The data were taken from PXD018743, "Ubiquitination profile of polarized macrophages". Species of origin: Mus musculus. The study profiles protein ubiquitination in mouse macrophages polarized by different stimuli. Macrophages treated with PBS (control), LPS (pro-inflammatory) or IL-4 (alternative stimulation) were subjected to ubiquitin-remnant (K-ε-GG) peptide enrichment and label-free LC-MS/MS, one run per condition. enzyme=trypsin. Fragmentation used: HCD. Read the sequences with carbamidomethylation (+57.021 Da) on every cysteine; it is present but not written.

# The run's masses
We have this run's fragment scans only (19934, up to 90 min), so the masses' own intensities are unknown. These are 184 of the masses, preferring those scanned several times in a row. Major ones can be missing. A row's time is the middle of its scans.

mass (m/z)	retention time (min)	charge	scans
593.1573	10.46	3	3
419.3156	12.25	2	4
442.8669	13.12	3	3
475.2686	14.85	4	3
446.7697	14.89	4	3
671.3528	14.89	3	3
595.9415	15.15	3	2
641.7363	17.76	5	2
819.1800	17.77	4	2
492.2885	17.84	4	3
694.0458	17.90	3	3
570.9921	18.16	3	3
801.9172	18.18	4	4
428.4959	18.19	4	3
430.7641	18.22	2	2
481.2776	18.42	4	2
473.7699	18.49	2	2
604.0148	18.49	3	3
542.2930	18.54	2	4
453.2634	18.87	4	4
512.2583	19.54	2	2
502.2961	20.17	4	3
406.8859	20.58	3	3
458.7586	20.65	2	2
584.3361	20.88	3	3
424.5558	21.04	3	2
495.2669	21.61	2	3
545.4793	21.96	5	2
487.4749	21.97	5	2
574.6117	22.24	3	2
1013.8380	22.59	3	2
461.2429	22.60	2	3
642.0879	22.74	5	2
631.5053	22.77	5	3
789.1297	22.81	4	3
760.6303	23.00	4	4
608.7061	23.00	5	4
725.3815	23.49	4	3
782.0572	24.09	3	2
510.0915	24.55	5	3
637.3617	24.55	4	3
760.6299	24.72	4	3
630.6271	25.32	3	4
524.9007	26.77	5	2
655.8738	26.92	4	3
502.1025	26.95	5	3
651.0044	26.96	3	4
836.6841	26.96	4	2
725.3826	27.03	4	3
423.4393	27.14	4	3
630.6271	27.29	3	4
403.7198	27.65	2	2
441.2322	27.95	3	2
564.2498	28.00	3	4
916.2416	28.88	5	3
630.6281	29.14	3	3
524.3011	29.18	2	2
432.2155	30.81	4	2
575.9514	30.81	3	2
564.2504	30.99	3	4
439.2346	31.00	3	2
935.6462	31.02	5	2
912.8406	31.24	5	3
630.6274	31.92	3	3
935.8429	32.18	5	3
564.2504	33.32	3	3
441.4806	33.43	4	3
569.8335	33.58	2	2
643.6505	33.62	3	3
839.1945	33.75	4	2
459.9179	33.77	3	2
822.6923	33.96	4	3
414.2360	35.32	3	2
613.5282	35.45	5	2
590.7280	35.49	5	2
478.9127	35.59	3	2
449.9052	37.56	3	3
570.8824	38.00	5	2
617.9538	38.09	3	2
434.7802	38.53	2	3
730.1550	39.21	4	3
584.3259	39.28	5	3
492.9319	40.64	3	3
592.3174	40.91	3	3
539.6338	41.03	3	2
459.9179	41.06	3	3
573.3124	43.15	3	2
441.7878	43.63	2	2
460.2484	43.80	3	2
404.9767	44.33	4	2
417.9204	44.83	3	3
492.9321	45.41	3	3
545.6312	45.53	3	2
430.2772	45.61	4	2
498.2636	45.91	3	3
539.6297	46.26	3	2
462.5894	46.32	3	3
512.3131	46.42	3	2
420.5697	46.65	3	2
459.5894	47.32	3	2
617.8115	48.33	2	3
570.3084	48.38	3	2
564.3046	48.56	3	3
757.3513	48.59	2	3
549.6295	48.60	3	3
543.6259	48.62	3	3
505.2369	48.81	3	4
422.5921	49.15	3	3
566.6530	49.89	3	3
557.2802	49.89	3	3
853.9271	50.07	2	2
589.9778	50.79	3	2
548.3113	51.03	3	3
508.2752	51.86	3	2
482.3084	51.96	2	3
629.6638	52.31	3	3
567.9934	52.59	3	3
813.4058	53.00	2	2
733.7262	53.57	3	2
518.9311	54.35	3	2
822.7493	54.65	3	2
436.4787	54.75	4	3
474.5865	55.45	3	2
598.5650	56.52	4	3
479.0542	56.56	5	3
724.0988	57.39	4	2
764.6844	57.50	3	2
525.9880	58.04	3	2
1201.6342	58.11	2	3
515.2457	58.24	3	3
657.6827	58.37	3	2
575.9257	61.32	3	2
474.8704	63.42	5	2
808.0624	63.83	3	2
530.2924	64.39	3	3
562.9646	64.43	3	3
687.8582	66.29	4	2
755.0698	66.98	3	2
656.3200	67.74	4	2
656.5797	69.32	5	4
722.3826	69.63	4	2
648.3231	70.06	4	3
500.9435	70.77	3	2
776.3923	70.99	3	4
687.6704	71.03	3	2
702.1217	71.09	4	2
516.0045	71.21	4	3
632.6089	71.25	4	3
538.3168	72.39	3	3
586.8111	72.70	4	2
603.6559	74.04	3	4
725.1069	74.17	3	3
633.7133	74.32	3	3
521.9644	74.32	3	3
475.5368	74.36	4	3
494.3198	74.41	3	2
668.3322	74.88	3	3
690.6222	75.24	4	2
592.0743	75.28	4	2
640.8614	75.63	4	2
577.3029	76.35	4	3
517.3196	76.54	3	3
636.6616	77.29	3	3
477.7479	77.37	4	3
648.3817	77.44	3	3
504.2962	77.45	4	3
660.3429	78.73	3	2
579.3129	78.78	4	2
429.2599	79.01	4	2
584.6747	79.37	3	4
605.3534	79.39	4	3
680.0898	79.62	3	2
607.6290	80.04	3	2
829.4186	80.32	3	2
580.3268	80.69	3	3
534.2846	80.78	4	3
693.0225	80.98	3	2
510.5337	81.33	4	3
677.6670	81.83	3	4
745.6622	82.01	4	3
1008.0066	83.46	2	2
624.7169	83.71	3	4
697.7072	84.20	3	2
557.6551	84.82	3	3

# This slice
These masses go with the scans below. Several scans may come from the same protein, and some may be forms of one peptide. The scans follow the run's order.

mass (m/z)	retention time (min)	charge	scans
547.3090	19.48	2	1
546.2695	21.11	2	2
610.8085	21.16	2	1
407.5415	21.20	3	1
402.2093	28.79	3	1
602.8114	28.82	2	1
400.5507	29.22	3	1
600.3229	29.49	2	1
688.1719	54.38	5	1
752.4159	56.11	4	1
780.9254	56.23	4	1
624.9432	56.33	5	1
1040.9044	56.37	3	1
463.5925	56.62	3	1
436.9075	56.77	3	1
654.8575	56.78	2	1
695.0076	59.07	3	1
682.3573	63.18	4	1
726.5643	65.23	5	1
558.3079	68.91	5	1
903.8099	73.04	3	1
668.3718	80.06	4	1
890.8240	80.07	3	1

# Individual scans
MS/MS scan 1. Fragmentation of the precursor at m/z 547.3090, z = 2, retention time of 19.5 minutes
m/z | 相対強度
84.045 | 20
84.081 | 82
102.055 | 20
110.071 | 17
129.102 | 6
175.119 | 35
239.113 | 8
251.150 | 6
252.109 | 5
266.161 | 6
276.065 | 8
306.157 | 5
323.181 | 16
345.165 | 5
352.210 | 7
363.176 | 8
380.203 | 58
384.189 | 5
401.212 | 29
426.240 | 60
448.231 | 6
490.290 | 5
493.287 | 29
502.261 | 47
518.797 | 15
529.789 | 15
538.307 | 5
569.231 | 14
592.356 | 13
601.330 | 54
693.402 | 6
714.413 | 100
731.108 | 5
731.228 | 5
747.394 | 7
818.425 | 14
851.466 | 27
Fragment ions: 175.119 -> y1 +R | 401.212 -> y3 +PE | 502.261 -> y4 +T | 601.330 -> y5 +V | 714.413 -> y6 +L | 851.466 -> y7 +H | 426.240 -> y7++ | 380.203 -> b2 +K[+114.0429]H | 493.287 -> b3 +L | 592.356 -> b4 +V | 693.402 -> b5 +T | 384.189 -> y3-NH3 | 363.176 -> b2-NH3 | 352.210 -> a2 | 538.307 -> prec-H2O++ | 251.150 -> int(HL) | 84.045 -> imm. E-H2O | 102.055 -> imm. E | 110.071 -> imm. H
Possible sequences:
#1 K[+114.0429]HLVTPER [0.99]

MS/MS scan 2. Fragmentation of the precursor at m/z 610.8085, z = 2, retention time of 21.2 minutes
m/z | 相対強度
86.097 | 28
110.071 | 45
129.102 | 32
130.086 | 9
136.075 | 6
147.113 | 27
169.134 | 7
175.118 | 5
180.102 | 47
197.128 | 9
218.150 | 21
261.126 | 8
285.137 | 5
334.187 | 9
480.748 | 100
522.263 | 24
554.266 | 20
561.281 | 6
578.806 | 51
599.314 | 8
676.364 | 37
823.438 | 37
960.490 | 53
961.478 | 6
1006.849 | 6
Fragment ions: 147.113 -> y1 +K | 218.150 -> y2 +A | 676.364 -> y5 +SK[+114.0429]E | 823.438 -> y6 +F | 960.490 -> y7 +H | 480.748 -> y7++ | 554.266 -> y8++ +M[+15.9949] | 261.126 -> b2 +LM[+15.9949] | 129.102 -> y1-H2O | 130.086 -> y1-NH3 | 522.263 -> y8-CH4SO++ | 197.128 -> b2-CH4SO | 334.187 -> b3-CH4SO | 578.806 -> prec-CH4SO++ | 285.137 -> int(HF) | 86.097 -> imm. L/I | 110.071 -> imm. H
Possible sequences:
#1 LM[+15.9949]HFSK[+114.0429]EAK [0.99]

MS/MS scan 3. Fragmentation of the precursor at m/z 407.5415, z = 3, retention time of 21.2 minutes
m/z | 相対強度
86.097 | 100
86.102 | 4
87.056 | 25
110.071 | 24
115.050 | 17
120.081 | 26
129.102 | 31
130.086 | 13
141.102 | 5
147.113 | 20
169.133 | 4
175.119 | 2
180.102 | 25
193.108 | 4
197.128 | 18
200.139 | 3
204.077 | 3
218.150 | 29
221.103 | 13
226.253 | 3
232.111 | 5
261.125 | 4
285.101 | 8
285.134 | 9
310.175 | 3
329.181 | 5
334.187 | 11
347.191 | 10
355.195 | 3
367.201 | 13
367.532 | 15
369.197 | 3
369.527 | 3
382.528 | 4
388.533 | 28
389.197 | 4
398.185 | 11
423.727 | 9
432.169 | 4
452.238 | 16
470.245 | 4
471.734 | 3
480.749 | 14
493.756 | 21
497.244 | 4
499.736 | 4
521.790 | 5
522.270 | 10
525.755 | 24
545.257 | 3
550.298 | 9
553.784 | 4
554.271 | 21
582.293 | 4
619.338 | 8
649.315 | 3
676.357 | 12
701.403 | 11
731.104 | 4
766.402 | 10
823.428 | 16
The same neutral mass as scan 2, in a different charge state and at about the same time. Shared peaks include scan 2's b2, y1, y2, y5, y6, y7++ and y8++.
Fragment ions: 147.113 -> y1 +K | 218.150 -> y2 +A | 347.191 -> y3 +E | 676.357 -> y5 +SK[+114.0429] | 823.428 -> y6 +F | 480.749 -> y7++ +H | 554.271 -> y8++ +M[+15.9949] | 261.125 -> b2 +LM[+15.9949] | 398.185 -> b3 +H | 545.257 -> b4 +F | 129.102 -> y1-H2O | 130.086 -> y1-NH3 | 200.139 -> y2-H2O | 329.181 -> y3-H2O | 522.270 -> y8-CH4SO++ | 197.128 -> b2-CH4SO | 334.187 -> b3-CH4SO | 285.101 -> int(M[+15.9949]H) | 285.134 -> int(HF) | 432.169 -> int(M[+15.9949]HF) | 86.097 -> imm. L/I | 110.071 -> imm. H | 120.081 -> imm. F
Possible sequences:
#1 LM[+15.9949]HFSK[+114.0429]EAK [0.99]

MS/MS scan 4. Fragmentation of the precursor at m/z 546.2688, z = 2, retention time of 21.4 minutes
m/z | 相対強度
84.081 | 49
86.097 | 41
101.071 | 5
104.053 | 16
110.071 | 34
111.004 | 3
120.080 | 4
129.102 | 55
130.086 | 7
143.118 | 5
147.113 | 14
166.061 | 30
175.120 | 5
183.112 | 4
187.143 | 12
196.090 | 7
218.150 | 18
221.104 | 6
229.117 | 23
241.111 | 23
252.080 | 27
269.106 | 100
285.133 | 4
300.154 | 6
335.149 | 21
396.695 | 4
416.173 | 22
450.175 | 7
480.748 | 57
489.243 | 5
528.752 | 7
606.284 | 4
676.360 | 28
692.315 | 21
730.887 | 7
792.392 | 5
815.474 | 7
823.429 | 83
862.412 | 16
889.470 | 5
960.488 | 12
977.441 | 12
Relative to scan 2, this peptide measures about 129.08 Da lighter. Recurring here: that scan's y1, y2, y5, y6, y7 and y7++.
Fragment ions: 147.113 -> y1 +K | 218.150 -> y2 +A | 676.360 -> y5 +SK[+114.0429]E | 823.429 -> y6 +F | 960.488 -> y7 +H | 480.748 -> y7++ | 269.106 -> b2 +MH | 416.173 -> b3 +F | 129.102 -> y1-H2O | 130.086 -> y1-NH3 | 241.111 -> a2 | 285.133 -> int(HF) | 606.284 -> int(FSK[+114.0429]E) | 84.081 -> imm. K-NH3 | 104.053 -> imm. M | 110.071 -> imm. H | 120.080 -> imm. F
Possible sequences:
#1 MHFSK[+114.0429]EAK [0.99]

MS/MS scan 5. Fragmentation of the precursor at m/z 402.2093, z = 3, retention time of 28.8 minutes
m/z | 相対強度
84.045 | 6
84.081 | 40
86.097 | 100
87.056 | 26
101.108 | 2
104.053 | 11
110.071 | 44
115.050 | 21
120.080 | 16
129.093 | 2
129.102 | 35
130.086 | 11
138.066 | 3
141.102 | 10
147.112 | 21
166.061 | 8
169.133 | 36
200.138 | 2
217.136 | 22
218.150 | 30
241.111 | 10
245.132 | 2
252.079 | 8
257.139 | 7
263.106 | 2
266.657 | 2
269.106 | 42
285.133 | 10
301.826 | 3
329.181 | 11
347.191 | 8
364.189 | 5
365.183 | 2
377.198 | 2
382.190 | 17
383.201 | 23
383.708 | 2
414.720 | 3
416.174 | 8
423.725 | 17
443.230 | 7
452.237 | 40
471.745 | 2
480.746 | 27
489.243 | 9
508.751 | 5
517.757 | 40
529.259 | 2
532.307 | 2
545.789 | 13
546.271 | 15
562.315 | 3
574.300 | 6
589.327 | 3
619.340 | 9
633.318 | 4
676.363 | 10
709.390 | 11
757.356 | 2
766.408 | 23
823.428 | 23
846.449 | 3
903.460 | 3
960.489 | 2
Relative to scan 2, the neutral mass is about 16.00 Da lighter. Shared peaks include that scan's y1, y2, y5, y6, y7 and y7++. Shifted by that mass, divided by the ion's charge: scan 2's b2 to 245.132, y8++ to 546.271.
Fragment ions: 147.112 -> y1 +K | 218.150 -> y2 +A | 347.191 -> y3 +E | 589.327 -> y4 +K[+114.0429] | 676.363 -> y5 +S | 823.428 -> y6 +F | 960.489 -> y7 +H | 480.746 -> y7++ | 546.271 -> y8++ +M | 245.132 -> b2 +LM | 382.190 -> b3 +H | 529.259 -> b4 +F | 129.102 -> y1-H2O | 130.086 -> y1-NH3 | 200.138 -> y2-H2O | 329.181 -> y3-H2O | 471.745 -> y7-H2O++ | 217.136 -> a2 | 241.111 -> int(MH-CO) | 257.139 -> int(HF-CO) | 269.106 -> int(MH) | 285.133 -> int(HF) | 416.174 -> int(MHF) | 84.045 -> imm. E-H2O | 84.081 -> imm. K-NH3 | 86.097 -> imm. L/I | 101.108 -> imm. K | 104.053 -> imm. M | 110.071 -> imm. H | 120.080 -> imm. F
Possible sequences:
#1 LMHFSK[+114.0429]EAK [0.99]

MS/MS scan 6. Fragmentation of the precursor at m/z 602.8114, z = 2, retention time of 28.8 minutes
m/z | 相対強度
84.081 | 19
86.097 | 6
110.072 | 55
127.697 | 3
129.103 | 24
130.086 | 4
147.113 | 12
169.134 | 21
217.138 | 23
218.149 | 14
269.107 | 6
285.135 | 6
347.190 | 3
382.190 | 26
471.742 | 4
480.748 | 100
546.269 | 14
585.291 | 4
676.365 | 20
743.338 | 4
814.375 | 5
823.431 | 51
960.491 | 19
The same neutral mass as scan 5, in a different charge state and at about the same time. Shared peaks include scan 5's y1, y2, y3, y5, y6, y7, y7++ and y8++.
Fragment ions: 147.113 -> y1 +K | 218.149 -> y2 +A | 347.190 -> y3 +E | 676.365 -> y5 +SK[+114.0429] | 823.431 -> y6 +F | 960.491 -> y7 +H | 480.748 -> y7++ | 546.269 -> y8++ +M | 382.190 -> b3 +LMH | 129.103 -> y1-H2O | 130.086 -> y1-NH3 | 471.742 -> y7-H2O++ | 217.138 -> a2 | 269.107 -> int(MH) | 285.135 -> int(HF) | 84.081 -> imm. K-NH3 | 86.097 -> imm. L/I | 110.072 -> imm. H
Possible sequences:
#1 LMHFSK[+114.0429]EAK [0.99]

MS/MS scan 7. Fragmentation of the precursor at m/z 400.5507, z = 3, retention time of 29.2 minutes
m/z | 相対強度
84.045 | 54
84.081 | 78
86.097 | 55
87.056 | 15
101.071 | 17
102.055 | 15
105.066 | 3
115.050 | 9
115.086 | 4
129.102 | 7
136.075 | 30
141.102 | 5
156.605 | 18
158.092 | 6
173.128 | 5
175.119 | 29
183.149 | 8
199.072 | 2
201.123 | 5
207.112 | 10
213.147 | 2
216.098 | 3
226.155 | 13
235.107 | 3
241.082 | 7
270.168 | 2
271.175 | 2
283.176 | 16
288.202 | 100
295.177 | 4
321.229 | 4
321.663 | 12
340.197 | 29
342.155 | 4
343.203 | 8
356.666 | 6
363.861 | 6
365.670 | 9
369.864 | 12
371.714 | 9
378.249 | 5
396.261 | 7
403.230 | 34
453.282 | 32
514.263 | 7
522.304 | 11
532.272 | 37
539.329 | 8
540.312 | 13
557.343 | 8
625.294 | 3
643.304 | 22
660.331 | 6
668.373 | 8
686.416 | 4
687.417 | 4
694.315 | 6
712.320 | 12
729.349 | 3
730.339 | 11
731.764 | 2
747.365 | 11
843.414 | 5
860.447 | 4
Fragment ions: 175.119 -> y1 +R | 288.202 -> y2 +L | 403.230 -> y3 +D | 532.272 -> y4 +E | 660.331 -> y5 +Q | 747.365 -> y6 +S | 860.447 -> y7 +L | 340.197 -> b2 +K[+114.0429]P | 453.282 -> b3 +L | 540.312 -> b4 +S | 668.373 -> b5 +Q | 158.092 -> y1-NH3 | 271.175 -> y2-NH3 | 514.263 -> y4-H2O | 643.304 -> y5-NH3 | 321.663 -> y5-H2O++ | 729.349 -> y6-H2O | 730.339 -> y6-NH3 | 365.670 -> y6-NH3++ | 843.414 -> y7-NH3 | 522.304 -> b4-H2O | 173.128 -> int(LS-CO) | 201.123 -> int(LS) | 216.098 -> int(SQ) | 84.045 -> imm. E-H2O | 86.097 -> imm. L/I | 101.071 -> imm. Q | 102.055 -> imm. E
Possible sequences:
#1 K[+114.0429]PLSQEDLR [0.99]

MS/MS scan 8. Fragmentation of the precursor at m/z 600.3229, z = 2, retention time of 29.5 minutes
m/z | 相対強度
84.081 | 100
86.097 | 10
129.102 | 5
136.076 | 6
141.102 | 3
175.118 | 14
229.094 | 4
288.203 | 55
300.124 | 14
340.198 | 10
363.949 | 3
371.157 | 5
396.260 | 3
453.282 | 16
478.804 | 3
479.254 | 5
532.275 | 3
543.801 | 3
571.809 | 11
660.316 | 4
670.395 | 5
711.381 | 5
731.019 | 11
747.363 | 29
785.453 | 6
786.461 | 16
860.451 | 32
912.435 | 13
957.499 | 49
The same neutral mass as scan 7, in a different charge state and at about the same time. Recurring here: scan 7's b2, b3, y1, y2, y4, y6 and y7.
Fragment ions: 175.118 -> y1 +R | 288.203 -> y2 +L | 532.275 -> y4 +ED | 747.363 -> y6 +SQ | 860.451 -> y7 +L | 957.499 -> y8 +P | 479.254 -> y8++ | 340.198 -> b2 +K[+114.0429]P | 453.282 -> b3 +L | 912.435 -> b7 | 86.097 -> imm. L/I
Possible sequences:
#1 K[+114.0429]PLSQEDLR [0.99]

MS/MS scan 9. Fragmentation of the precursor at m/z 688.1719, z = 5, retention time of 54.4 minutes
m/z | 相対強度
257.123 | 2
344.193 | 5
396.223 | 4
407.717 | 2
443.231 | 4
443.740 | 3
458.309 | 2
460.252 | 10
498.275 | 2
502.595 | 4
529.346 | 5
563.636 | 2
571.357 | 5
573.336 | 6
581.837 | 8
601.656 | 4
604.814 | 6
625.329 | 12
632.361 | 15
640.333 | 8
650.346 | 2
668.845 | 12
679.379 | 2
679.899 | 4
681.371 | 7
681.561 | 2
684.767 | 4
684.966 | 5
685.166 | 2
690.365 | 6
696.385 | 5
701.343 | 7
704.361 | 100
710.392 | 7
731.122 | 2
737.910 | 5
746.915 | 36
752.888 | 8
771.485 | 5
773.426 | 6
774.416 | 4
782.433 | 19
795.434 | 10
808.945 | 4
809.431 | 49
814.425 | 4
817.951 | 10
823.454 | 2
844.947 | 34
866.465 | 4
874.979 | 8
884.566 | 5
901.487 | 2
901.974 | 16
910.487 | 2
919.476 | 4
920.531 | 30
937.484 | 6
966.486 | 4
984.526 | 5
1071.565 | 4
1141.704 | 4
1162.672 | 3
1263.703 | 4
Fragment ions: 460.252 -> y5 | 573.336 -> y6 +I | 710.392 -> y7 +H | 920.531 -> y9 +PL | 1162.672 -> y10 +K[+114.0429] | 581.837 -> y10++ | 1263.703 -> y11 +T | 632.361 -> y11++ | 696.385 -> y12++ +Q | 746.915 -> y13++ +T | 498.275 -> y13+++ | 782.433 -> y14++ +A | 817.951 -> y15++ +A | 874.979 -> y16++ +N | 910.487 -> y17++ +A | 701.343 -> b6 | 814.425 -> b7 +I | 407.717 -> b7++ | 443.231 -> b8++ +A | 984.526 -> b9 +V | 1071.565 -> b10 +S | 604.814 -> b11++ +H | 640.333 -> b12++ +A | 668.845 -> b13++ +G | 704.361 -> b14++ +A | 752.888 -> b15++ +P | 809.431 -> b16++ +I | 844.947 -> b17++ +A | 563.636 -> b17+++ | 901.974 -> b18++ +N | 601.656 -> b18+++ | 937.484 -> b19++ +A | 625.329 -> b19+++ | 737.910 -> y13-H2O++ | 773.426 -> y14-H2O++ | 808.945 -> y15-H2O++ | 866.465 -> y16-NH3++ | 901.487 -> y17-H2O++ | 684.767 -> prec-NH3^5 | 257.123 -> int(ANA) | 344.193 -> int(TK[+114.0429]) | 396.223 -> int(PIAN) | 684.966 -> prec-NH3^5 M+1 | 685.166 -> prec-NH3^5 M+2
Possible sequences:
#1 CREALAIAVSHAGAPIANAATQTK[+114.0429]PLHIGNAAK [0.99]

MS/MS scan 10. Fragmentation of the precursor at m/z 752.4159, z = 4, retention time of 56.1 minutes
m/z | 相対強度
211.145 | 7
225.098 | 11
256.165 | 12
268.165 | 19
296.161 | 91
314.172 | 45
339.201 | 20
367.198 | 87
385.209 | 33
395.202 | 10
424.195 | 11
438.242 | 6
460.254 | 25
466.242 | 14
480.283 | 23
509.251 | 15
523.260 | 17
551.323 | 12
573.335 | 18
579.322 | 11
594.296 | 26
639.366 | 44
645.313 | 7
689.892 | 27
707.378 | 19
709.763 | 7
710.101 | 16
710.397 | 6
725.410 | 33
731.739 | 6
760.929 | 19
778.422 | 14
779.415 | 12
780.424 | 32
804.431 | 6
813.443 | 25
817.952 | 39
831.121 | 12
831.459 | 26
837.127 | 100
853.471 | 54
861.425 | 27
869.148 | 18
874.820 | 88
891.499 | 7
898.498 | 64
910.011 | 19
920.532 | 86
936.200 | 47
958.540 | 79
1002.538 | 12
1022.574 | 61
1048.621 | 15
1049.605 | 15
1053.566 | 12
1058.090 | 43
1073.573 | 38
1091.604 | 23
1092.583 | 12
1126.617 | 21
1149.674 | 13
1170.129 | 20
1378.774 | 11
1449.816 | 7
Against scan 9, the neutral mass is about 430.19 Da lighter. The peaks in common include scan 9's y5, y6, y7 and y9.
Fragment ions: 460.254 -> y5 | 573.335 -> y6 +I | 710.397 -> y7 +H | 920.532 -> y9 +PL | 1048.621 -> y10 +K | 1149.674 -> y11 +T | 639.366 -> y12++ +Q | 1378.774 -> y13 +T | 689.892 -> y13++ | 1449.816 -> y14 +A | 725.410 -> y14++ | 760.929 -> y15++ +A | 817.952 -> y16++ +N | 853.471 -> y17++ +A | 910.011 -> y18++ +I | 958.540 -> y19++ +P | 1022.574 -> y21++ +GA | 1058.090 -> y22++ +A | 1126.617 -> y23++ +H | 1170.129 -> y24++ +S | 780.424 -> y24+++ | 813.443 -> y25+++ +V | 837.127 -> y26+++ +A | 874.820 -> y27+++ +I | 898.498 -> y28+++ +A | 936.200 -> y29+++ +L | 314.172 -> b3 +EAL | 385.209 -> b4 +A | 779.415 -> b17++ | 1092.583 -> b23++ | 296.161 -> b3-H2O | 367.198 -> b4-H2O | 480.283 -> b5-H2O | 551.323 -> b6-H2O | 1002.538 -> b11-H2O | 1073.573 -> b12-H2O | 211.145 -> int(PI) | 225.098 -> int(SH) | 256.165 -> int(ALA) | 339.201 -> int(GAPI) | 395.202 -> int(AVSH)
Possible sequences:
#1 EALAIAVSHAGAPIANAATQTKPLHIGNAAK [0.99]

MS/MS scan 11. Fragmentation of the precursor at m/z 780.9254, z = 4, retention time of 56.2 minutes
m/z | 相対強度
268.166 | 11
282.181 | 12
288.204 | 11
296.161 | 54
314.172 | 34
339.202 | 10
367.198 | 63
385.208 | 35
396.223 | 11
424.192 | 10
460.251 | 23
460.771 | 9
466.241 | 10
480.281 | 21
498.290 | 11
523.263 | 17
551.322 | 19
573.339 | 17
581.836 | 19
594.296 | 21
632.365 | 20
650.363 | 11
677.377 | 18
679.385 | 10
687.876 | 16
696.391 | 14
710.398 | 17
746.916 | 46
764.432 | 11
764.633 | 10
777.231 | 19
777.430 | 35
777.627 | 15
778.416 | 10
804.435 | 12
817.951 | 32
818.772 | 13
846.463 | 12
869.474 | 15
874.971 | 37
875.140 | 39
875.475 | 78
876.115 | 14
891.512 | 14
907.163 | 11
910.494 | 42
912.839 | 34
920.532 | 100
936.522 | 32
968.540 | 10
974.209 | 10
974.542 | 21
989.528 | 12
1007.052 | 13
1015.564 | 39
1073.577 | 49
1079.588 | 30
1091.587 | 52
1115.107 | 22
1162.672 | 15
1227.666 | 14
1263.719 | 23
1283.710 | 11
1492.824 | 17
Compared with scan 10, this peptide measures about 114.04 Da heavier. Recurring here: scan 10's b3, b4, y5, y6, y7 and y9. Moved by the same mass, divided by the ion's charge: that scan's y10 to 1162.672, y11 to 1263.719, y12++ to 696.391, y13 to 1492.824, y13++ to 746.916.
Fragment ions: 460.251 -> y5 | 573.339 -> y6 +I | 710.398 -> y7 +H | 920.532 -> y9 +PL | 460.771 -> y9++ | 1162.672 -> y10 +K[+114.0429] | 581.836 -> y10++ | 1263.719 -> y11 +T | 632.365 -> y11++ | 696.391 -> y12++ +Q | 1492.824 -> y13 +T | 746.916 -> y13++ | 817.951 -> y15++ +AA | 874.971 -> y16++ +N | 910.494 -> y17++ +A | 1015.564 -> y19++ +PI | 677.377 -> y19+++ | 1079.588 -> y21++ +GA | 1115.107 -> y22++ +A | 875.140 -> y26+++ | 912.839 -> y27+++ +I | 936.522 -> y28+++ +A | 974.209 -> y29+++ +L | 314.172 -> b3 +EAL | 385.208 -> b4 +A | 498.290 -> b5 +I | 1091.587 -> b12 | 804.435 -> b24+++ | 687.876 -> y12-NH3++ | 1007.052 -> y19-NH3++ | 296.161 -> b3-H2O | 367.198 -> b4-H2O | 480.281 -> b5-H2O | 551.322 -> b6-H2O | 1073.577 -> b12-H2O | 1283.710 -> b14-H2O | 282.181 -> int(API) | 339.202 -> int(GAPI) | 396.223 -> int(PIAN) | 875.475 -> y26+++ M+1 | 974.542 -> y29+++ M+1
Possible sequences:
#1 EALAIAVSHAGAPIANAATQTK[+114.0429]PLHIGNAAK [0.99]

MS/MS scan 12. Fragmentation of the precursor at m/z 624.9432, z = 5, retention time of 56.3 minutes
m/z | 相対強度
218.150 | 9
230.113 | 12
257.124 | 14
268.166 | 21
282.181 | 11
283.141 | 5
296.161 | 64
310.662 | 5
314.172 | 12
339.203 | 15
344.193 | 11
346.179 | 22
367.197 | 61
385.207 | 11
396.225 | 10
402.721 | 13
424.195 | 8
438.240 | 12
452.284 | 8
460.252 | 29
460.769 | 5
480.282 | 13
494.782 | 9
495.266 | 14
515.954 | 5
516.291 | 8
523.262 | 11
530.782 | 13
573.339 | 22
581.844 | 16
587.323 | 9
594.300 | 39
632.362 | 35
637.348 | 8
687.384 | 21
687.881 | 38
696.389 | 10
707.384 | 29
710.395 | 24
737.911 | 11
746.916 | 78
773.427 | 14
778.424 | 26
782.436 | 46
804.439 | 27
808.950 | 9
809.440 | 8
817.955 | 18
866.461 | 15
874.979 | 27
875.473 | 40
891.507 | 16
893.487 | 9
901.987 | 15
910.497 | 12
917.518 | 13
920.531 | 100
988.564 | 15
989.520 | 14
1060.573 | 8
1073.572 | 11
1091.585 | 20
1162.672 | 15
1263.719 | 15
Same neutral mass as scan 11, at another charge and at about the same time. Recurring here: scan 11's y10++, y11, y11++, y12++, y13++, y15++, y16++ and y17++.
Fragment ions: 218.150 -> y2 +AK | 460.252 -> y5 +GNA | 573.339 -> y6 +I | 710.395 -> y7 +H | 920.531 -> y9 +PL | 460.769 -> y9++ | 1162.672 -> y10 +K[+114.0429] | 581.844 -> y10++ | 1263.719 -> y11 +T | 632.362 -> y11++ | 696.389 -> y12++ +Q | 746.916 -> y13++ +T | 782.436 -> y14++ +A | 817.955 -> y15++ +A | 874.979 -> y16++ +N | 910.497 -> y17++ +A | 314.172 -> b3 +EAL | 385.207 -> b4 +A | 1091.585 -> b12 | 804.439 -> b24+++ | 687.384 -> y12-H2O++ | 687.881 -> y12-NH3++ | 737.911 -> y13-H2O++ | 773.427 -> y14-H2O++ | 808.950 -> y15-H2O++ | 809.440 -> y15-NH3++ | 866.461 -> y16-NH3++ | 901.987 -> y17-NH3++ | 296.161 -> b3-H2O | 367.197 -> b4-H2O | 480.282 -> b5-H2O | 1073.572 -> b12-H2O | 230.113 -> int(TQ) | 257.124 -> int(ANA) | 282.181 -> int(API) | 339.203 -> int(GAPI) | 344.193 -> int(TK[+114.0429]) | 396.225 -> int(PIAN) | 875.473 -> y16++ M+1
Possible sequences:
#1 EALAIAVSHAGAPIANAATQTK[+114.0429]PLHIGNAAK [0.99]

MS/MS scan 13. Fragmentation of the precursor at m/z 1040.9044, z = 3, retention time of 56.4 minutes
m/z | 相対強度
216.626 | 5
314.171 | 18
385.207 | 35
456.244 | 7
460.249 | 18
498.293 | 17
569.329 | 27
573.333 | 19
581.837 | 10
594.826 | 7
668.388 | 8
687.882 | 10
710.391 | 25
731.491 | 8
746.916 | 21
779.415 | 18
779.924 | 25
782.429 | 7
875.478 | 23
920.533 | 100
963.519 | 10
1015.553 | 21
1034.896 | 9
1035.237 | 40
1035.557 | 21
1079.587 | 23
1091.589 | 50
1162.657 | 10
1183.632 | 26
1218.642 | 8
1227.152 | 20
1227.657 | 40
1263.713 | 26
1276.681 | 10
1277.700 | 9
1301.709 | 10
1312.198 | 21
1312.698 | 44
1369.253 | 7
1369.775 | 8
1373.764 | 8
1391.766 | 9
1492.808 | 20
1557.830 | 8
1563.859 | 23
Same neutral mass as scan 12, in a different charge state and at about the same time. Recurring here: scan 12's y6, y7, y9, y10, y10++, y11, y13++ and y14++.
Fragment ions: 460.249 -> y5 | 573.333 -> y6 +I | 710.391 -> y7 +H | 920.533 -> y9 +PL | 1162.657 -> y10 +K[+114.0429] | 581.837 -> y10++ | 1263.713 -> y11 +T | 1391.766 -> y12 +Q | 1492.808 -> y13 +T | 746.916 -> y13++ | 1563.859 -> y14 +A | 782.429 -> y14++ | 1015.553 -> y19++ | 1079.587 -> y21++ +GA | 1183.632 -> y23++ +HA | 1227.152 -> y24++ +S | 1276.681 -> y25++ +V | 1312.198 -> y26++ +A | 314.171 -> b3 +EAL | 385.207 -> b4 +A | 498.293 -> b5 +I | 569.329 -> b6 +A | 668.388 -> b7 +V | 963.519 -> b10 +SHA | 1091.589 -> b12 +GA | 594.826 -> b13++ +P | 1301.709 -> b14 +I | 1557.830 -> b17 +ANA | 779.415 -> b17++ | 1373.764 -> y12-H2O | 687.882 -> y12-NH3++ | 1218.642 -> y24-NH3++ | 1034.896 -> prec-H2O+++ | 1035.237 -> prec-NH3+++ | 779.924 -> b17++ M+1 | 1227.657 -> y24++ M+1 | 1312.698 -> y26++ M+1
Possible sequences:
#1 EALAIAVSHAGAPIANAATQTK[+114.0429]PLHIGNAAK [0.95]

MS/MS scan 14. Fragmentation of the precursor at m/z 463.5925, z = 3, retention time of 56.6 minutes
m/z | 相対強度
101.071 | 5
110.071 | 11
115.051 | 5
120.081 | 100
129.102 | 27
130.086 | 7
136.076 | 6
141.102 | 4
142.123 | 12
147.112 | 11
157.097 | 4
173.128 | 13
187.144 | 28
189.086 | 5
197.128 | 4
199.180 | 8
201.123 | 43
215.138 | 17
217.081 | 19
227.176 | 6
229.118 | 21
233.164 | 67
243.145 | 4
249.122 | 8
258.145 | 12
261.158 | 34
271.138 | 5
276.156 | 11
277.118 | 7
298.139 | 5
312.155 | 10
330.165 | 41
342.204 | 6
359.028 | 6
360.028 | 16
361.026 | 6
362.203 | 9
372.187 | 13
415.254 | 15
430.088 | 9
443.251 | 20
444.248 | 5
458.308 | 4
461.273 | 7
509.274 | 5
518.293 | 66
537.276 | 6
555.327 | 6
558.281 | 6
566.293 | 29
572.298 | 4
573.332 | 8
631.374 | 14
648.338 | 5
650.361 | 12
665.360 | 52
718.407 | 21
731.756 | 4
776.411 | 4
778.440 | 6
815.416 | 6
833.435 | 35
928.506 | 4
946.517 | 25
Fragment ions: 147.112 -> y1 +K | 276.156 -> y2 +E | 518.293 -> y3 +K[+114.0429] | 631.374 -> y4 +I | 718.407 -> y5 +S | 833.435 -> y6 +D | 946.517 -> y7 +L | 215.138 -> b2 +IT | 330.165 -> b3 +D | 443.251 -> b4 +I | 129.102 -> y1-H2O | 130.086 -> y1-NH3 | 258.145 -> y2-H2O | 815.416 -> y6-H2O | 928.506 -> y7-H2O | 197.128 -> b2-H2O | 312.155 -> b3-H2O | 187.144 -> a2 | 415.254 -> a4 | 342.204 -> int(DIL)
Possible sequences:
#1 ITDILDSIK[+114.0429]EK [0.99]

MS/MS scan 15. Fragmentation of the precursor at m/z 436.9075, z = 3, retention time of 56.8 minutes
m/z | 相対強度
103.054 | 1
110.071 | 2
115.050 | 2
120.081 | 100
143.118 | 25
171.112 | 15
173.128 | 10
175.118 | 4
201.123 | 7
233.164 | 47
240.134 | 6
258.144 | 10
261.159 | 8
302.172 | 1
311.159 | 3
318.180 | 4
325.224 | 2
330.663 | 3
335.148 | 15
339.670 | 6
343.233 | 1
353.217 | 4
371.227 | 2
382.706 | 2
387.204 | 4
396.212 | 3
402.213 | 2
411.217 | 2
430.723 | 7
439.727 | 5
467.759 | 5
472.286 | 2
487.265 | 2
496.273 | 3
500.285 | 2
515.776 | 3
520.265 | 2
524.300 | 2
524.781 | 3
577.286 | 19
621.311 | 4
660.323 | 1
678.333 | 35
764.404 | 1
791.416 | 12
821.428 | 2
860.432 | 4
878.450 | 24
Fragment ions: 175.118 -> y1 +R | 335.148 -> y2 +C | 577.286 -> y3 +K[+114.0429] | 678.333 -> y4 +T | 339.670 -> y4++ | 791.416 -> y5 +L | 396.212 -> y5++ | 878.450 -> y6 +S | 439.727 -> y6++ | 496.273 -> y7++ +L | 524.781 -> y8++ +G | 261.159 -> b2 +FL | 318.180 -> b3 +G | 660.323 -> y4-H2O | 330.663 -> y4-H2O++ | 387.204 -> y5-H2O++ | 860.432 -> y6-H2O | 430.723 -> y6-H2O++ | 487.265 -> y7-H2O++ | 515.776 -> y8-H2O++ | 500.285 -> b5-H2O | 233.164 -> a2 | 143.118 -> int(LG-CO) | 171.112 -> int(LG) | 173.128 -> int(LS-CO) | 201.123 -> int(LS) | 240.134 -> int(GLS-H2O) | 258.144 -> int(GLS) | 302.172 -> int(SLT) | 371.227 -> int(LGLS) | 120.081 -> imm. F
Possible sequences:
#1 FLGLSLTK[+114.0429]CR [0.99]

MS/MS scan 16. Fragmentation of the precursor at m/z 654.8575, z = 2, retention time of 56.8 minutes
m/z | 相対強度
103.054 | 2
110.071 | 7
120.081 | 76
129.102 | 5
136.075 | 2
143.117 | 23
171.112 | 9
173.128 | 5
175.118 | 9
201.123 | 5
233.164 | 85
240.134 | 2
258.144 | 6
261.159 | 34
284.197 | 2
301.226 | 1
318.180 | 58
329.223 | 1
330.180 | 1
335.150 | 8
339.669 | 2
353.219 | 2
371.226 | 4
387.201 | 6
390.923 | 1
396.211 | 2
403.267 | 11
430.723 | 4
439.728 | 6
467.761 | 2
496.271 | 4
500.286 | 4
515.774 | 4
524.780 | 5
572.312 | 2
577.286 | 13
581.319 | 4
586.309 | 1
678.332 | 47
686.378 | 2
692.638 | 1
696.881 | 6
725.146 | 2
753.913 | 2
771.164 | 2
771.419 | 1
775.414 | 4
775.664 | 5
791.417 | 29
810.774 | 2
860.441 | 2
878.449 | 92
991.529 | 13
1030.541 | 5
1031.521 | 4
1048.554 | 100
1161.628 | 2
The same neutral mass as scan 15, at another charge and at about the same time. The peaks in common include scan 15's y3, y4, y5, y5++, y6, y6++, y7++ and y8++.
Fragment ions: 175.118 -> y1 +R | 335.150 -> y2 +C | 577.286 -> y3 +K[+114.0429] | 678.332 -> y4 +T | 791.417 -> y5 +L | 396.211 -> y5++ | 878.449 -> y6 +S | 439.728 -> y6++ | 991.529 -> y7 +L | 496.271 -> y7++ | 1048.554 -> y8 +G | 524.780 -> y8++ | 1161.628 -> y9 +L | 581.319 -> y9++ | 261.159 -> b2 +FL | 318.180 -> b3 +G | 860.441 -> y6-H2O | 430.723 -> y6-H2O++ | 1030.541 -> y8-H2O | 1031.521 -> y8-NH3 | 515.774 -> y8-H2O++ | 572.312 -> y9-H2O++ | 500.286 -> b5-H2O | 233.164 -> a2 | 143.117 -> int(LG-CO) | 171.112 -> int(LG) | 173.128 -> int(LS-CO) | 201.123 -> int(LS) | 240.134 -> int(GLS-H2O) | 258.144 -> int(GLS) | 284.197 -> int(LGL) | 371.226 -> int(LGLS) | 120.081 -> imm. F
Possible sequences:
#1 FLGLSLTK[+114.0429]CR [0.99]

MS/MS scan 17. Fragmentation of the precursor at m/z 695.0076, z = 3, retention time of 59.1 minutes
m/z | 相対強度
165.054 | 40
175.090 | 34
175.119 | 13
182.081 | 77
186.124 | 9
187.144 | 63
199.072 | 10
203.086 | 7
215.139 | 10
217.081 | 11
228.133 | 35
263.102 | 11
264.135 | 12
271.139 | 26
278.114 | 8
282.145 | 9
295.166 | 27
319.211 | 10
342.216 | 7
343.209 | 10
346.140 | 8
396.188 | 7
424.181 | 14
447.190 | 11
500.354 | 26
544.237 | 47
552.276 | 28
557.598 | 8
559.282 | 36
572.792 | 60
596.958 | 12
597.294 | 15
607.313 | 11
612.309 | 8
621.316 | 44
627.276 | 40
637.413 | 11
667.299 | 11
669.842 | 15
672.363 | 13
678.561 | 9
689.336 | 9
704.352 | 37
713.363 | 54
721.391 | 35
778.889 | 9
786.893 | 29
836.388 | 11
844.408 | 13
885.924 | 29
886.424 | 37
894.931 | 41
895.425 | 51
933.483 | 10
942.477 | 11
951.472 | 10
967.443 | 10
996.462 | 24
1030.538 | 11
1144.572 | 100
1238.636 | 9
Fragment ions: 182.081 -> y1 +Y | 295.166 -> y2 +L | 342.216 -> b2 +VK[+114.0429] | 721.391 -> b5 +LEH | 1030.538 -> b8 +PPD | 1144.572 -> b9 +N | 572.792 -> b9++ | 621.316 -> b10++ +P | 669.842 -> b11++ +P | 713.363 -> b12++ +S | 786.893 -> b13++ +F | 844.408 -> b14++ +D | 894.931 -> b15++ +T | 951.472 -> b16++ +L | 612.309 -> b10-H2O++ | 704.352 -> b12-H2O++ | 885.924 -> b15-H2O++ | 886.424 -> b15-NH3++ | 942.477 -> b16-H2O++ | 689.336 -> prec-NH3+++ | 187.144 -> int(TL-CO) | 199.072 -> int(DT-H2O) | 215.139 -> int(TL) | 217.081 -> int(DT) | 263.102 -> int(FD) | 264.135 -> int(PPS-H2O) | 282.145 -> int(PPS) | 396.188 -> int(NPPS) | 424.181 -> int(PPDN) | 447.190 -> int(PSFD) | 544.237 -> int(PPSFD) | 895.425 -> b15++ M+1
Possible sequences:
#1 VK[+114.0429]LEHPPDNPPSFDTLY [0.99]

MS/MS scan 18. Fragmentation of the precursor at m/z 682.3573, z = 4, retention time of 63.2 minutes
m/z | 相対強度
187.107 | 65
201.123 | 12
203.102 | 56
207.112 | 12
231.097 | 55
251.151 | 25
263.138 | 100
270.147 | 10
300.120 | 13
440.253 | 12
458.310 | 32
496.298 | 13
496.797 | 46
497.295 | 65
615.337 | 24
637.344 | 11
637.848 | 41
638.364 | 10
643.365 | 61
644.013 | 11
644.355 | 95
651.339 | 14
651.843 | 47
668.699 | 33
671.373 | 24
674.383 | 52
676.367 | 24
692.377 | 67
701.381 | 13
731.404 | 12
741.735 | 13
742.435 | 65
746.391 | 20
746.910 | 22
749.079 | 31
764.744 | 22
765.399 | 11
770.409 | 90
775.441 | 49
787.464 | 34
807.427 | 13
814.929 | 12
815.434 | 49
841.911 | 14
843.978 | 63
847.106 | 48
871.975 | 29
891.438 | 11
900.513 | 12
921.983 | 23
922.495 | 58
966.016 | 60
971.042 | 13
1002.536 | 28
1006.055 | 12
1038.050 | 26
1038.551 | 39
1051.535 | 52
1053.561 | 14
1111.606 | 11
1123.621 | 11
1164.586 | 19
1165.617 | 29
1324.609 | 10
Fragment ions: 458.310 -> y4 | 674.383 -> y6 +TD | 787.464 -> y7 +L | 1038.551 -> y9 +NH | 775.441 -> y13++ | 843.978 -> y14++ +H | 900.513 -> y15++ +I | 1002.536 -> y17++ +GM[+15.9949] | 668.699 -> y17+++ | 1038.050 -> y18++ +A | 692.377 -> y18+++ | 1111.606 -> y19++ +F | 770.409 -> y20+++ +S | 847.106 -> y22+++ +TE | 187.107 -> b2 +SV | 1006.055 -> y18-CH4SO++ | 270.147 -> b3-H2O
Possible sequences:
#1 SVTESFAGM[+15.9949]IHGLK[+114.0429]VNHLTDGIIR selected as M+1 [0.99]

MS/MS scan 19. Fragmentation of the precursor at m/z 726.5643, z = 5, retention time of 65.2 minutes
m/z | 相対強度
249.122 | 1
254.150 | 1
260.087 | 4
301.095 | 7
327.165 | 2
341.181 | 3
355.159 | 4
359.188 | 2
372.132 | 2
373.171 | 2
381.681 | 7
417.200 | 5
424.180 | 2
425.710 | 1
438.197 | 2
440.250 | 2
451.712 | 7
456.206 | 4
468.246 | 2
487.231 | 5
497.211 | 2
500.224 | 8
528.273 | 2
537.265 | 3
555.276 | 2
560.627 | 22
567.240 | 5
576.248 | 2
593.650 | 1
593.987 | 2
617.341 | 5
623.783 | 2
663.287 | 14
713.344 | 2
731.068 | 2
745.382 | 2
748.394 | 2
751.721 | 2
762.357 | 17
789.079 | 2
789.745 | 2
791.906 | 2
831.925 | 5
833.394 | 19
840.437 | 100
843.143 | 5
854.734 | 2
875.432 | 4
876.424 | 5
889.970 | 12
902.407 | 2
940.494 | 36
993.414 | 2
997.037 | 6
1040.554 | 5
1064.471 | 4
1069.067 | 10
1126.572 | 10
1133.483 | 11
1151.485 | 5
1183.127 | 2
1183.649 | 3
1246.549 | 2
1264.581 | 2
Fragment ions: 748.394 -> y12++ | 791.906 -> y13++ +S | 528.273 -> y13+++ | 840.437 -> y14++ +P | 560.627 -> y14+++ | 889.970 -> y15++ +V | 593.650 -> y15+++ | 940.494 -> y16++ +T | 997.037 -> y17++ +I | 1040.554 -> y18++ +S | 1069.067 -> y19++ +G | 1126.572 -> y20++ +D | 1183.127 -> y21++ +L | 789.079 -> y21+++ | 500.224 -> b4 | 663.287 -> b5 +Y | 762.357 -> b6 +V | 381.681 -> b6++ | 833.394 -> b7 +A | 417.200 -> b7++ | 993.414 -> b8 +C | 497.211 -> b8++ | 1064.471 -> b9 +A | 1151.485 -> b10 +S | 576.248 -> b10++ | 1264.581 -> b11 +L | 831.925 -> y14-NH3++ | 373.171 -> b6-NH3++ | 1133.483 -> b10-H2O | 567.240 -> b10-H2O++ | 1246.549 -> b11-H2O | 623.783 -> b11-H2O++ | 260.087 -> int(DGS) | 359.188 -> int(GSIT) | 593.987 -> y15+++ M+1
Possible sequences:
#1 HSFQYVACASLLDGSITVPSFHSQQVNRPQVR [0.99]

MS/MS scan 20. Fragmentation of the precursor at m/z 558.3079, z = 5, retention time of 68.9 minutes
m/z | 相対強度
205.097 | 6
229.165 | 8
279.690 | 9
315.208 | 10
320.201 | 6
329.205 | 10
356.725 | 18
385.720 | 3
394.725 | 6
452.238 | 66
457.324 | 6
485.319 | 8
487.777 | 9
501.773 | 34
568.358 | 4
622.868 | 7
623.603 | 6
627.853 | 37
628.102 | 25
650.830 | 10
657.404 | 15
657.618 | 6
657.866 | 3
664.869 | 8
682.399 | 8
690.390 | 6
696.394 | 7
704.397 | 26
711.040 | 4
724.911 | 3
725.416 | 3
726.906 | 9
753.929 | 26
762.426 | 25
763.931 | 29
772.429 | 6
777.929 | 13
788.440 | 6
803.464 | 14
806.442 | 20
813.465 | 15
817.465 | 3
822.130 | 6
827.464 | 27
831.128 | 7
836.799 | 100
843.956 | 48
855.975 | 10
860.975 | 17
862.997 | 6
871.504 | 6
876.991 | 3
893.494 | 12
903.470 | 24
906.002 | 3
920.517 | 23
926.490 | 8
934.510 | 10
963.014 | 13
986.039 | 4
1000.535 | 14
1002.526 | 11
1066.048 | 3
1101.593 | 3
Fragment ions: -
Possible sequences: not identified

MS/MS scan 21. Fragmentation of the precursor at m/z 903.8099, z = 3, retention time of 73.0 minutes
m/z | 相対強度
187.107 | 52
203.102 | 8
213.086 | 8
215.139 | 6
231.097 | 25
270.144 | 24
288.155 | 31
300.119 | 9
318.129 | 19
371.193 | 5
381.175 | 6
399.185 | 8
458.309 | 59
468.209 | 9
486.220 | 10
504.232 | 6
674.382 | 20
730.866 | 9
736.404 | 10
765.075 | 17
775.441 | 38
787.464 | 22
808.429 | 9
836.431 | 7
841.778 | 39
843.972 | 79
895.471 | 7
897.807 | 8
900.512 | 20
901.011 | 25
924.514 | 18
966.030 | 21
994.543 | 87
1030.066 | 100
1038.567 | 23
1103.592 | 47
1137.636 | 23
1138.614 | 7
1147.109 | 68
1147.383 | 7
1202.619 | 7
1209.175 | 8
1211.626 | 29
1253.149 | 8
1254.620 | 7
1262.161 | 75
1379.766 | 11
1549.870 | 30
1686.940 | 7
Fragment ions: 458.309 -> y4 | 674.382 -> y6 +TD | 787.464 -> y7 +L | 924.514 -> y8 +H | 1038.567 -> y9 +N | 1137.636 -> y10 +V | 1379.766 -> y11 +K[+114.0429] | 1549.870 -> y13 +GL | 775.441 -> y13++ | 1686.940 -> y14 +H | 843.972 -> y14++ | 900.512 -> y15++ +I | 966.030 -> y16++ +M | 994.543 -> y17++ +G | 1030.066 -> y18++ +A | 1103.592 -> y19++ +F | 1147.109 -> y20++ +S | 1262.161 -> y22++ +TE | 841.778 -> y22+++ | 187.107 -> b2 +SV | 288.155 -> b3 +T | 504.232 -> b5 +ES | 836.431 -> b15++ | 1211.626 -> b22++ | 1138.614 -> y20-NH3++ | 1253.149 -> y22-H2O++ | 270.144 -> b3-H2O | 399.185 -> b4-H2O | 486.220 -> b5-H2O | 1202.619 -> b22-H2O++ | 897.807 -> prec-H2O+++ | 203.102 -> int(TE-CO) | 213.086 -> int(TE-H2O) | 215.139 -> int(LT) | 231.097 -> int(TE) | 300.119 -> int(TES-H2O) | 318.129 -> int(TES) | 901.011 -> y15++ M+1
Possible sequences:
#1 SVTESFAGMIHGLK[+114.0429]VNHLTDGIIR [0.99]

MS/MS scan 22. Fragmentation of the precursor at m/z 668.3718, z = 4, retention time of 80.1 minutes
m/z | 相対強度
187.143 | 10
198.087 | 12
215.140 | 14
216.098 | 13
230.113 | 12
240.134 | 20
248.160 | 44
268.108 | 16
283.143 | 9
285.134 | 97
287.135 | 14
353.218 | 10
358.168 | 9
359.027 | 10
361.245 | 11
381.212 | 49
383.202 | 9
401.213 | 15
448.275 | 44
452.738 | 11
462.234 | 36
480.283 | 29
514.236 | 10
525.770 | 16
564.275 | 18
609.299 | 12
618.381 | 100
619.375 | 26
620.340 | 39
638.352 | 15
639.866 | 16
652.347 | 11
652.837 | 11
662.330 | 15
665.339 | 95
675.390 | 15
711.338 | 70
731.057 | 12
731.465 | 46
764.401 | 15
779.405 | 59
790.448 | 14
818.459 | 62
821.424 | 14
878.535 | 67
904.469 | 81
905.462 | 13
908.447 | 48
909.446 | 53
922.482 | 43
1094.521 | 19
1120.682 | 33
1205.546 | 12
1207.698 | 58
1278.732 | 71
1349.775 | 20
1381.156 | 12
Fragment ions: 248.160 -> y2 +TK | 361.245 -> y3 +L | 448.275 -> y4 +S | 618.381 -> y6 +GL | 731.465 -> y7 +L | 878.535 -> y8 +F | 1120.682 -> y9 +K[+114.0429] | 1207.698 -> y10 +S | 1278.732 -> y11 +A | 639.866 -> y11++ | 1349.775 -> y12 +A | 675.390 -> y12++ | 818.459 -> y16++ | 285.134 -> b2 +FH | 665.339 -> b6 | 764.401 -> b7 +V | 821.424 -> b8 +G | 922.482 -> b9 +T | 904.469 -> b9-H2O | 452.738 -> b9-H2O++ | 652.347 -> b14-H2O++ | 187.143 -> int(TL-CO) | 198.087 -> int(GSA-H2O) | 215.140 -> int(TL) | 216.098 -> int(GSA) | 230.113 -> int(SAA) | 287.135 -> int(GSAA) | 381.212 -> int(PPSV) | 383.202 -> int(ASK[+114.0429]-H2O) | 401.213 -> int(ASK[+114.0429]) | 480.283 -> int(PPSVV)
Possible sequences:
#1 FHPPSVVGTLGSAAAASK[+114.0429]FLGLSLTK [0.99]

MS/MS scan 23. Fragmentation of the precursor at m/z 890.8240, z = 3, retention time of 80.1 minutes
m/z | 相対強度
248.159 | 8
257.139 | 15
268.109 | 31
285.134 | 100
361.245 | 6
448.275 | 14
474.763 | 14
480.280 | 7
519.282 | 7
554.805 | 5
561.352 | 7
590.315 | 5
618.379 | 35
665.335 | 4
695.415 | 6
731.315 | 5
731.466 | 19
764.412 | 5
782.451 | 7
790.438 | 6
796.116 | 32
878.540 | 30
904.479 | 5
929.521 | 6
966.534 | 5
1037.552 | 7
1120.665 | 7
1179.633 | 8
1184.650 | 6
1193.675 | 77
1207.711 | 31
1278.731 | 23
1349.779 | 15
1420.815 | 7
Same neutral mass as scan 22, in a different charge state and at about the same time. Recurring here: scan 22's y4, y6, y7, y8, y9, y10, y11 and y12.
Fragment ions: 248.159 -> y2 +TK | 361.245 -> y3 +L | 448.275 -> y4 +S | 561.352 -> y5 +L | 618.379 -> y6 +G | 731.466 -> y7 +L | 878.540 -> y8 +F | 1120.665 -> y9 +K[+114.0429] | 1207.711 -> y10 +S | 1278.731 -> y11 +A | 1349.779 -> y12 +A | 1420.815 -> y13 +A | 1193.675 -> y24++ | 796.116 -> y24+++ | 285.134 -> b2 +FH | 665.335 -> b6 | 764.412 -> b7 +V | 1179.633 -> b12 | 590.315 -> b12++ | 1184.650 -> y24-H2O++ | 904.479 -> b9-H2O | 257.139 -> a2 | 480.280 -> int(PPSVV)
Possible sequences:
#1 FHPPSVVGTLGSAAAASK[+114.0429]FLGLSLTK [0.99]

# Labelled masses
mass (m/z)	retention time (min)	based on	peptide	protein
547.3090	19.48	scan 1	K[+114.0429]HLVTPER	Acod1
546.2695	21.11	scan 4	MHFSK[+114.0429]EAK	Acod1
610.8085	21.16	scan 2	LM[+15.9949]HFSK[+114.0429]EAK	Acod1
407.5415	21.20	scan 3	LM[+15.9949]HFSK[+114.0429]EAK	Acod1
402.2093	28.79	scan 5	LMHFSK[+114.0429]EAK	Acod1
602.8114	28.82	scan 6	LMHFSK[+114.0429]EAK	Acod1
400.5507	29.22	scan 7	K[+114.0429]PLSQEDLR	Acod1
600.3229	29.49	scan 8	K[+114.0429]PLSQEDLR	Acod1
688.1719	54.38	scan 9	CREALAIAVSHAGAPIANAATQTK[+114.0429]PLHIGNAAK	Acod1
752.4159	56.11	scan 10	EALAIAVSHAGAPIANAATQTKPLHIGNAAK	Acod1
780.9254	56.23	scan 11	EALAIAVSHAGAPIANAATQTK[+114.0429]PLHIGNAAK	Acod1
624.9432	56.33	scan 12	EALAIAVSHAGAPIANAATQTK[+114.0429]PLHIGNAAK	Acod1
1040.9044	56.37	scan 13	EALAIAVSHAGAPIANAATQTK[+114.0429]PLHIGNAAK	Acod1
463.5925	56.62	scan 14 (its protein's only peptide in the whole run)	ITDILDSIK[+114.0429]EK	Ca13 (rests on one peptide)
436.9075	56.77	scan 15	FLGLSLTK[+114.0429]CR	Acod1
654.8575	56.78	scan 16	FLGLSLTK[+114.0429]CR	Acod1
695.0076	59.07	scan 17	VK[+114.0429]LEHPPDNPPSFDTLY	Acod1
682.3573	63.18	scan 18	SVTESFAGM[+15.9949]IHGLK[+114.0429]VNHLTDGIIR selected as M+1	Acod1
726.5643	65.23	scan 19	HSFQYVACASLLDGSITVPSFHSQQVNRPQVR	Acod1
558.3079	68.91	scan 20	unknown	-
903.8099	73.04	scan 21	SVTESFAGMIHGLK[+114.0429]VNHLTDGIIR	Acod1
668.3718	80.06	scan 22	FHPPSVVGTLGSAAAASK[+114.0429]FLGLSLTK	Acod1
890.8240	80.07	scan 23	FHPPSVVGTLGSAAAASK[+114.0429]FLGLSLTK	Acod1

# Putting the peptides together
- Scans 1, 2, 3, 4, 5, 6, 7, 8, 9, 10, 11, 12, 13, 15, 16, 17, 18, 19, 21, 22 and 23: 11 peptides of Cis-aconitate decarboxylase (Acod1, P54987). These scans cover residues 5-28, 144-152, 158-216, 292-299, 333-364, 370-386 and 412-420 of its 488 residues.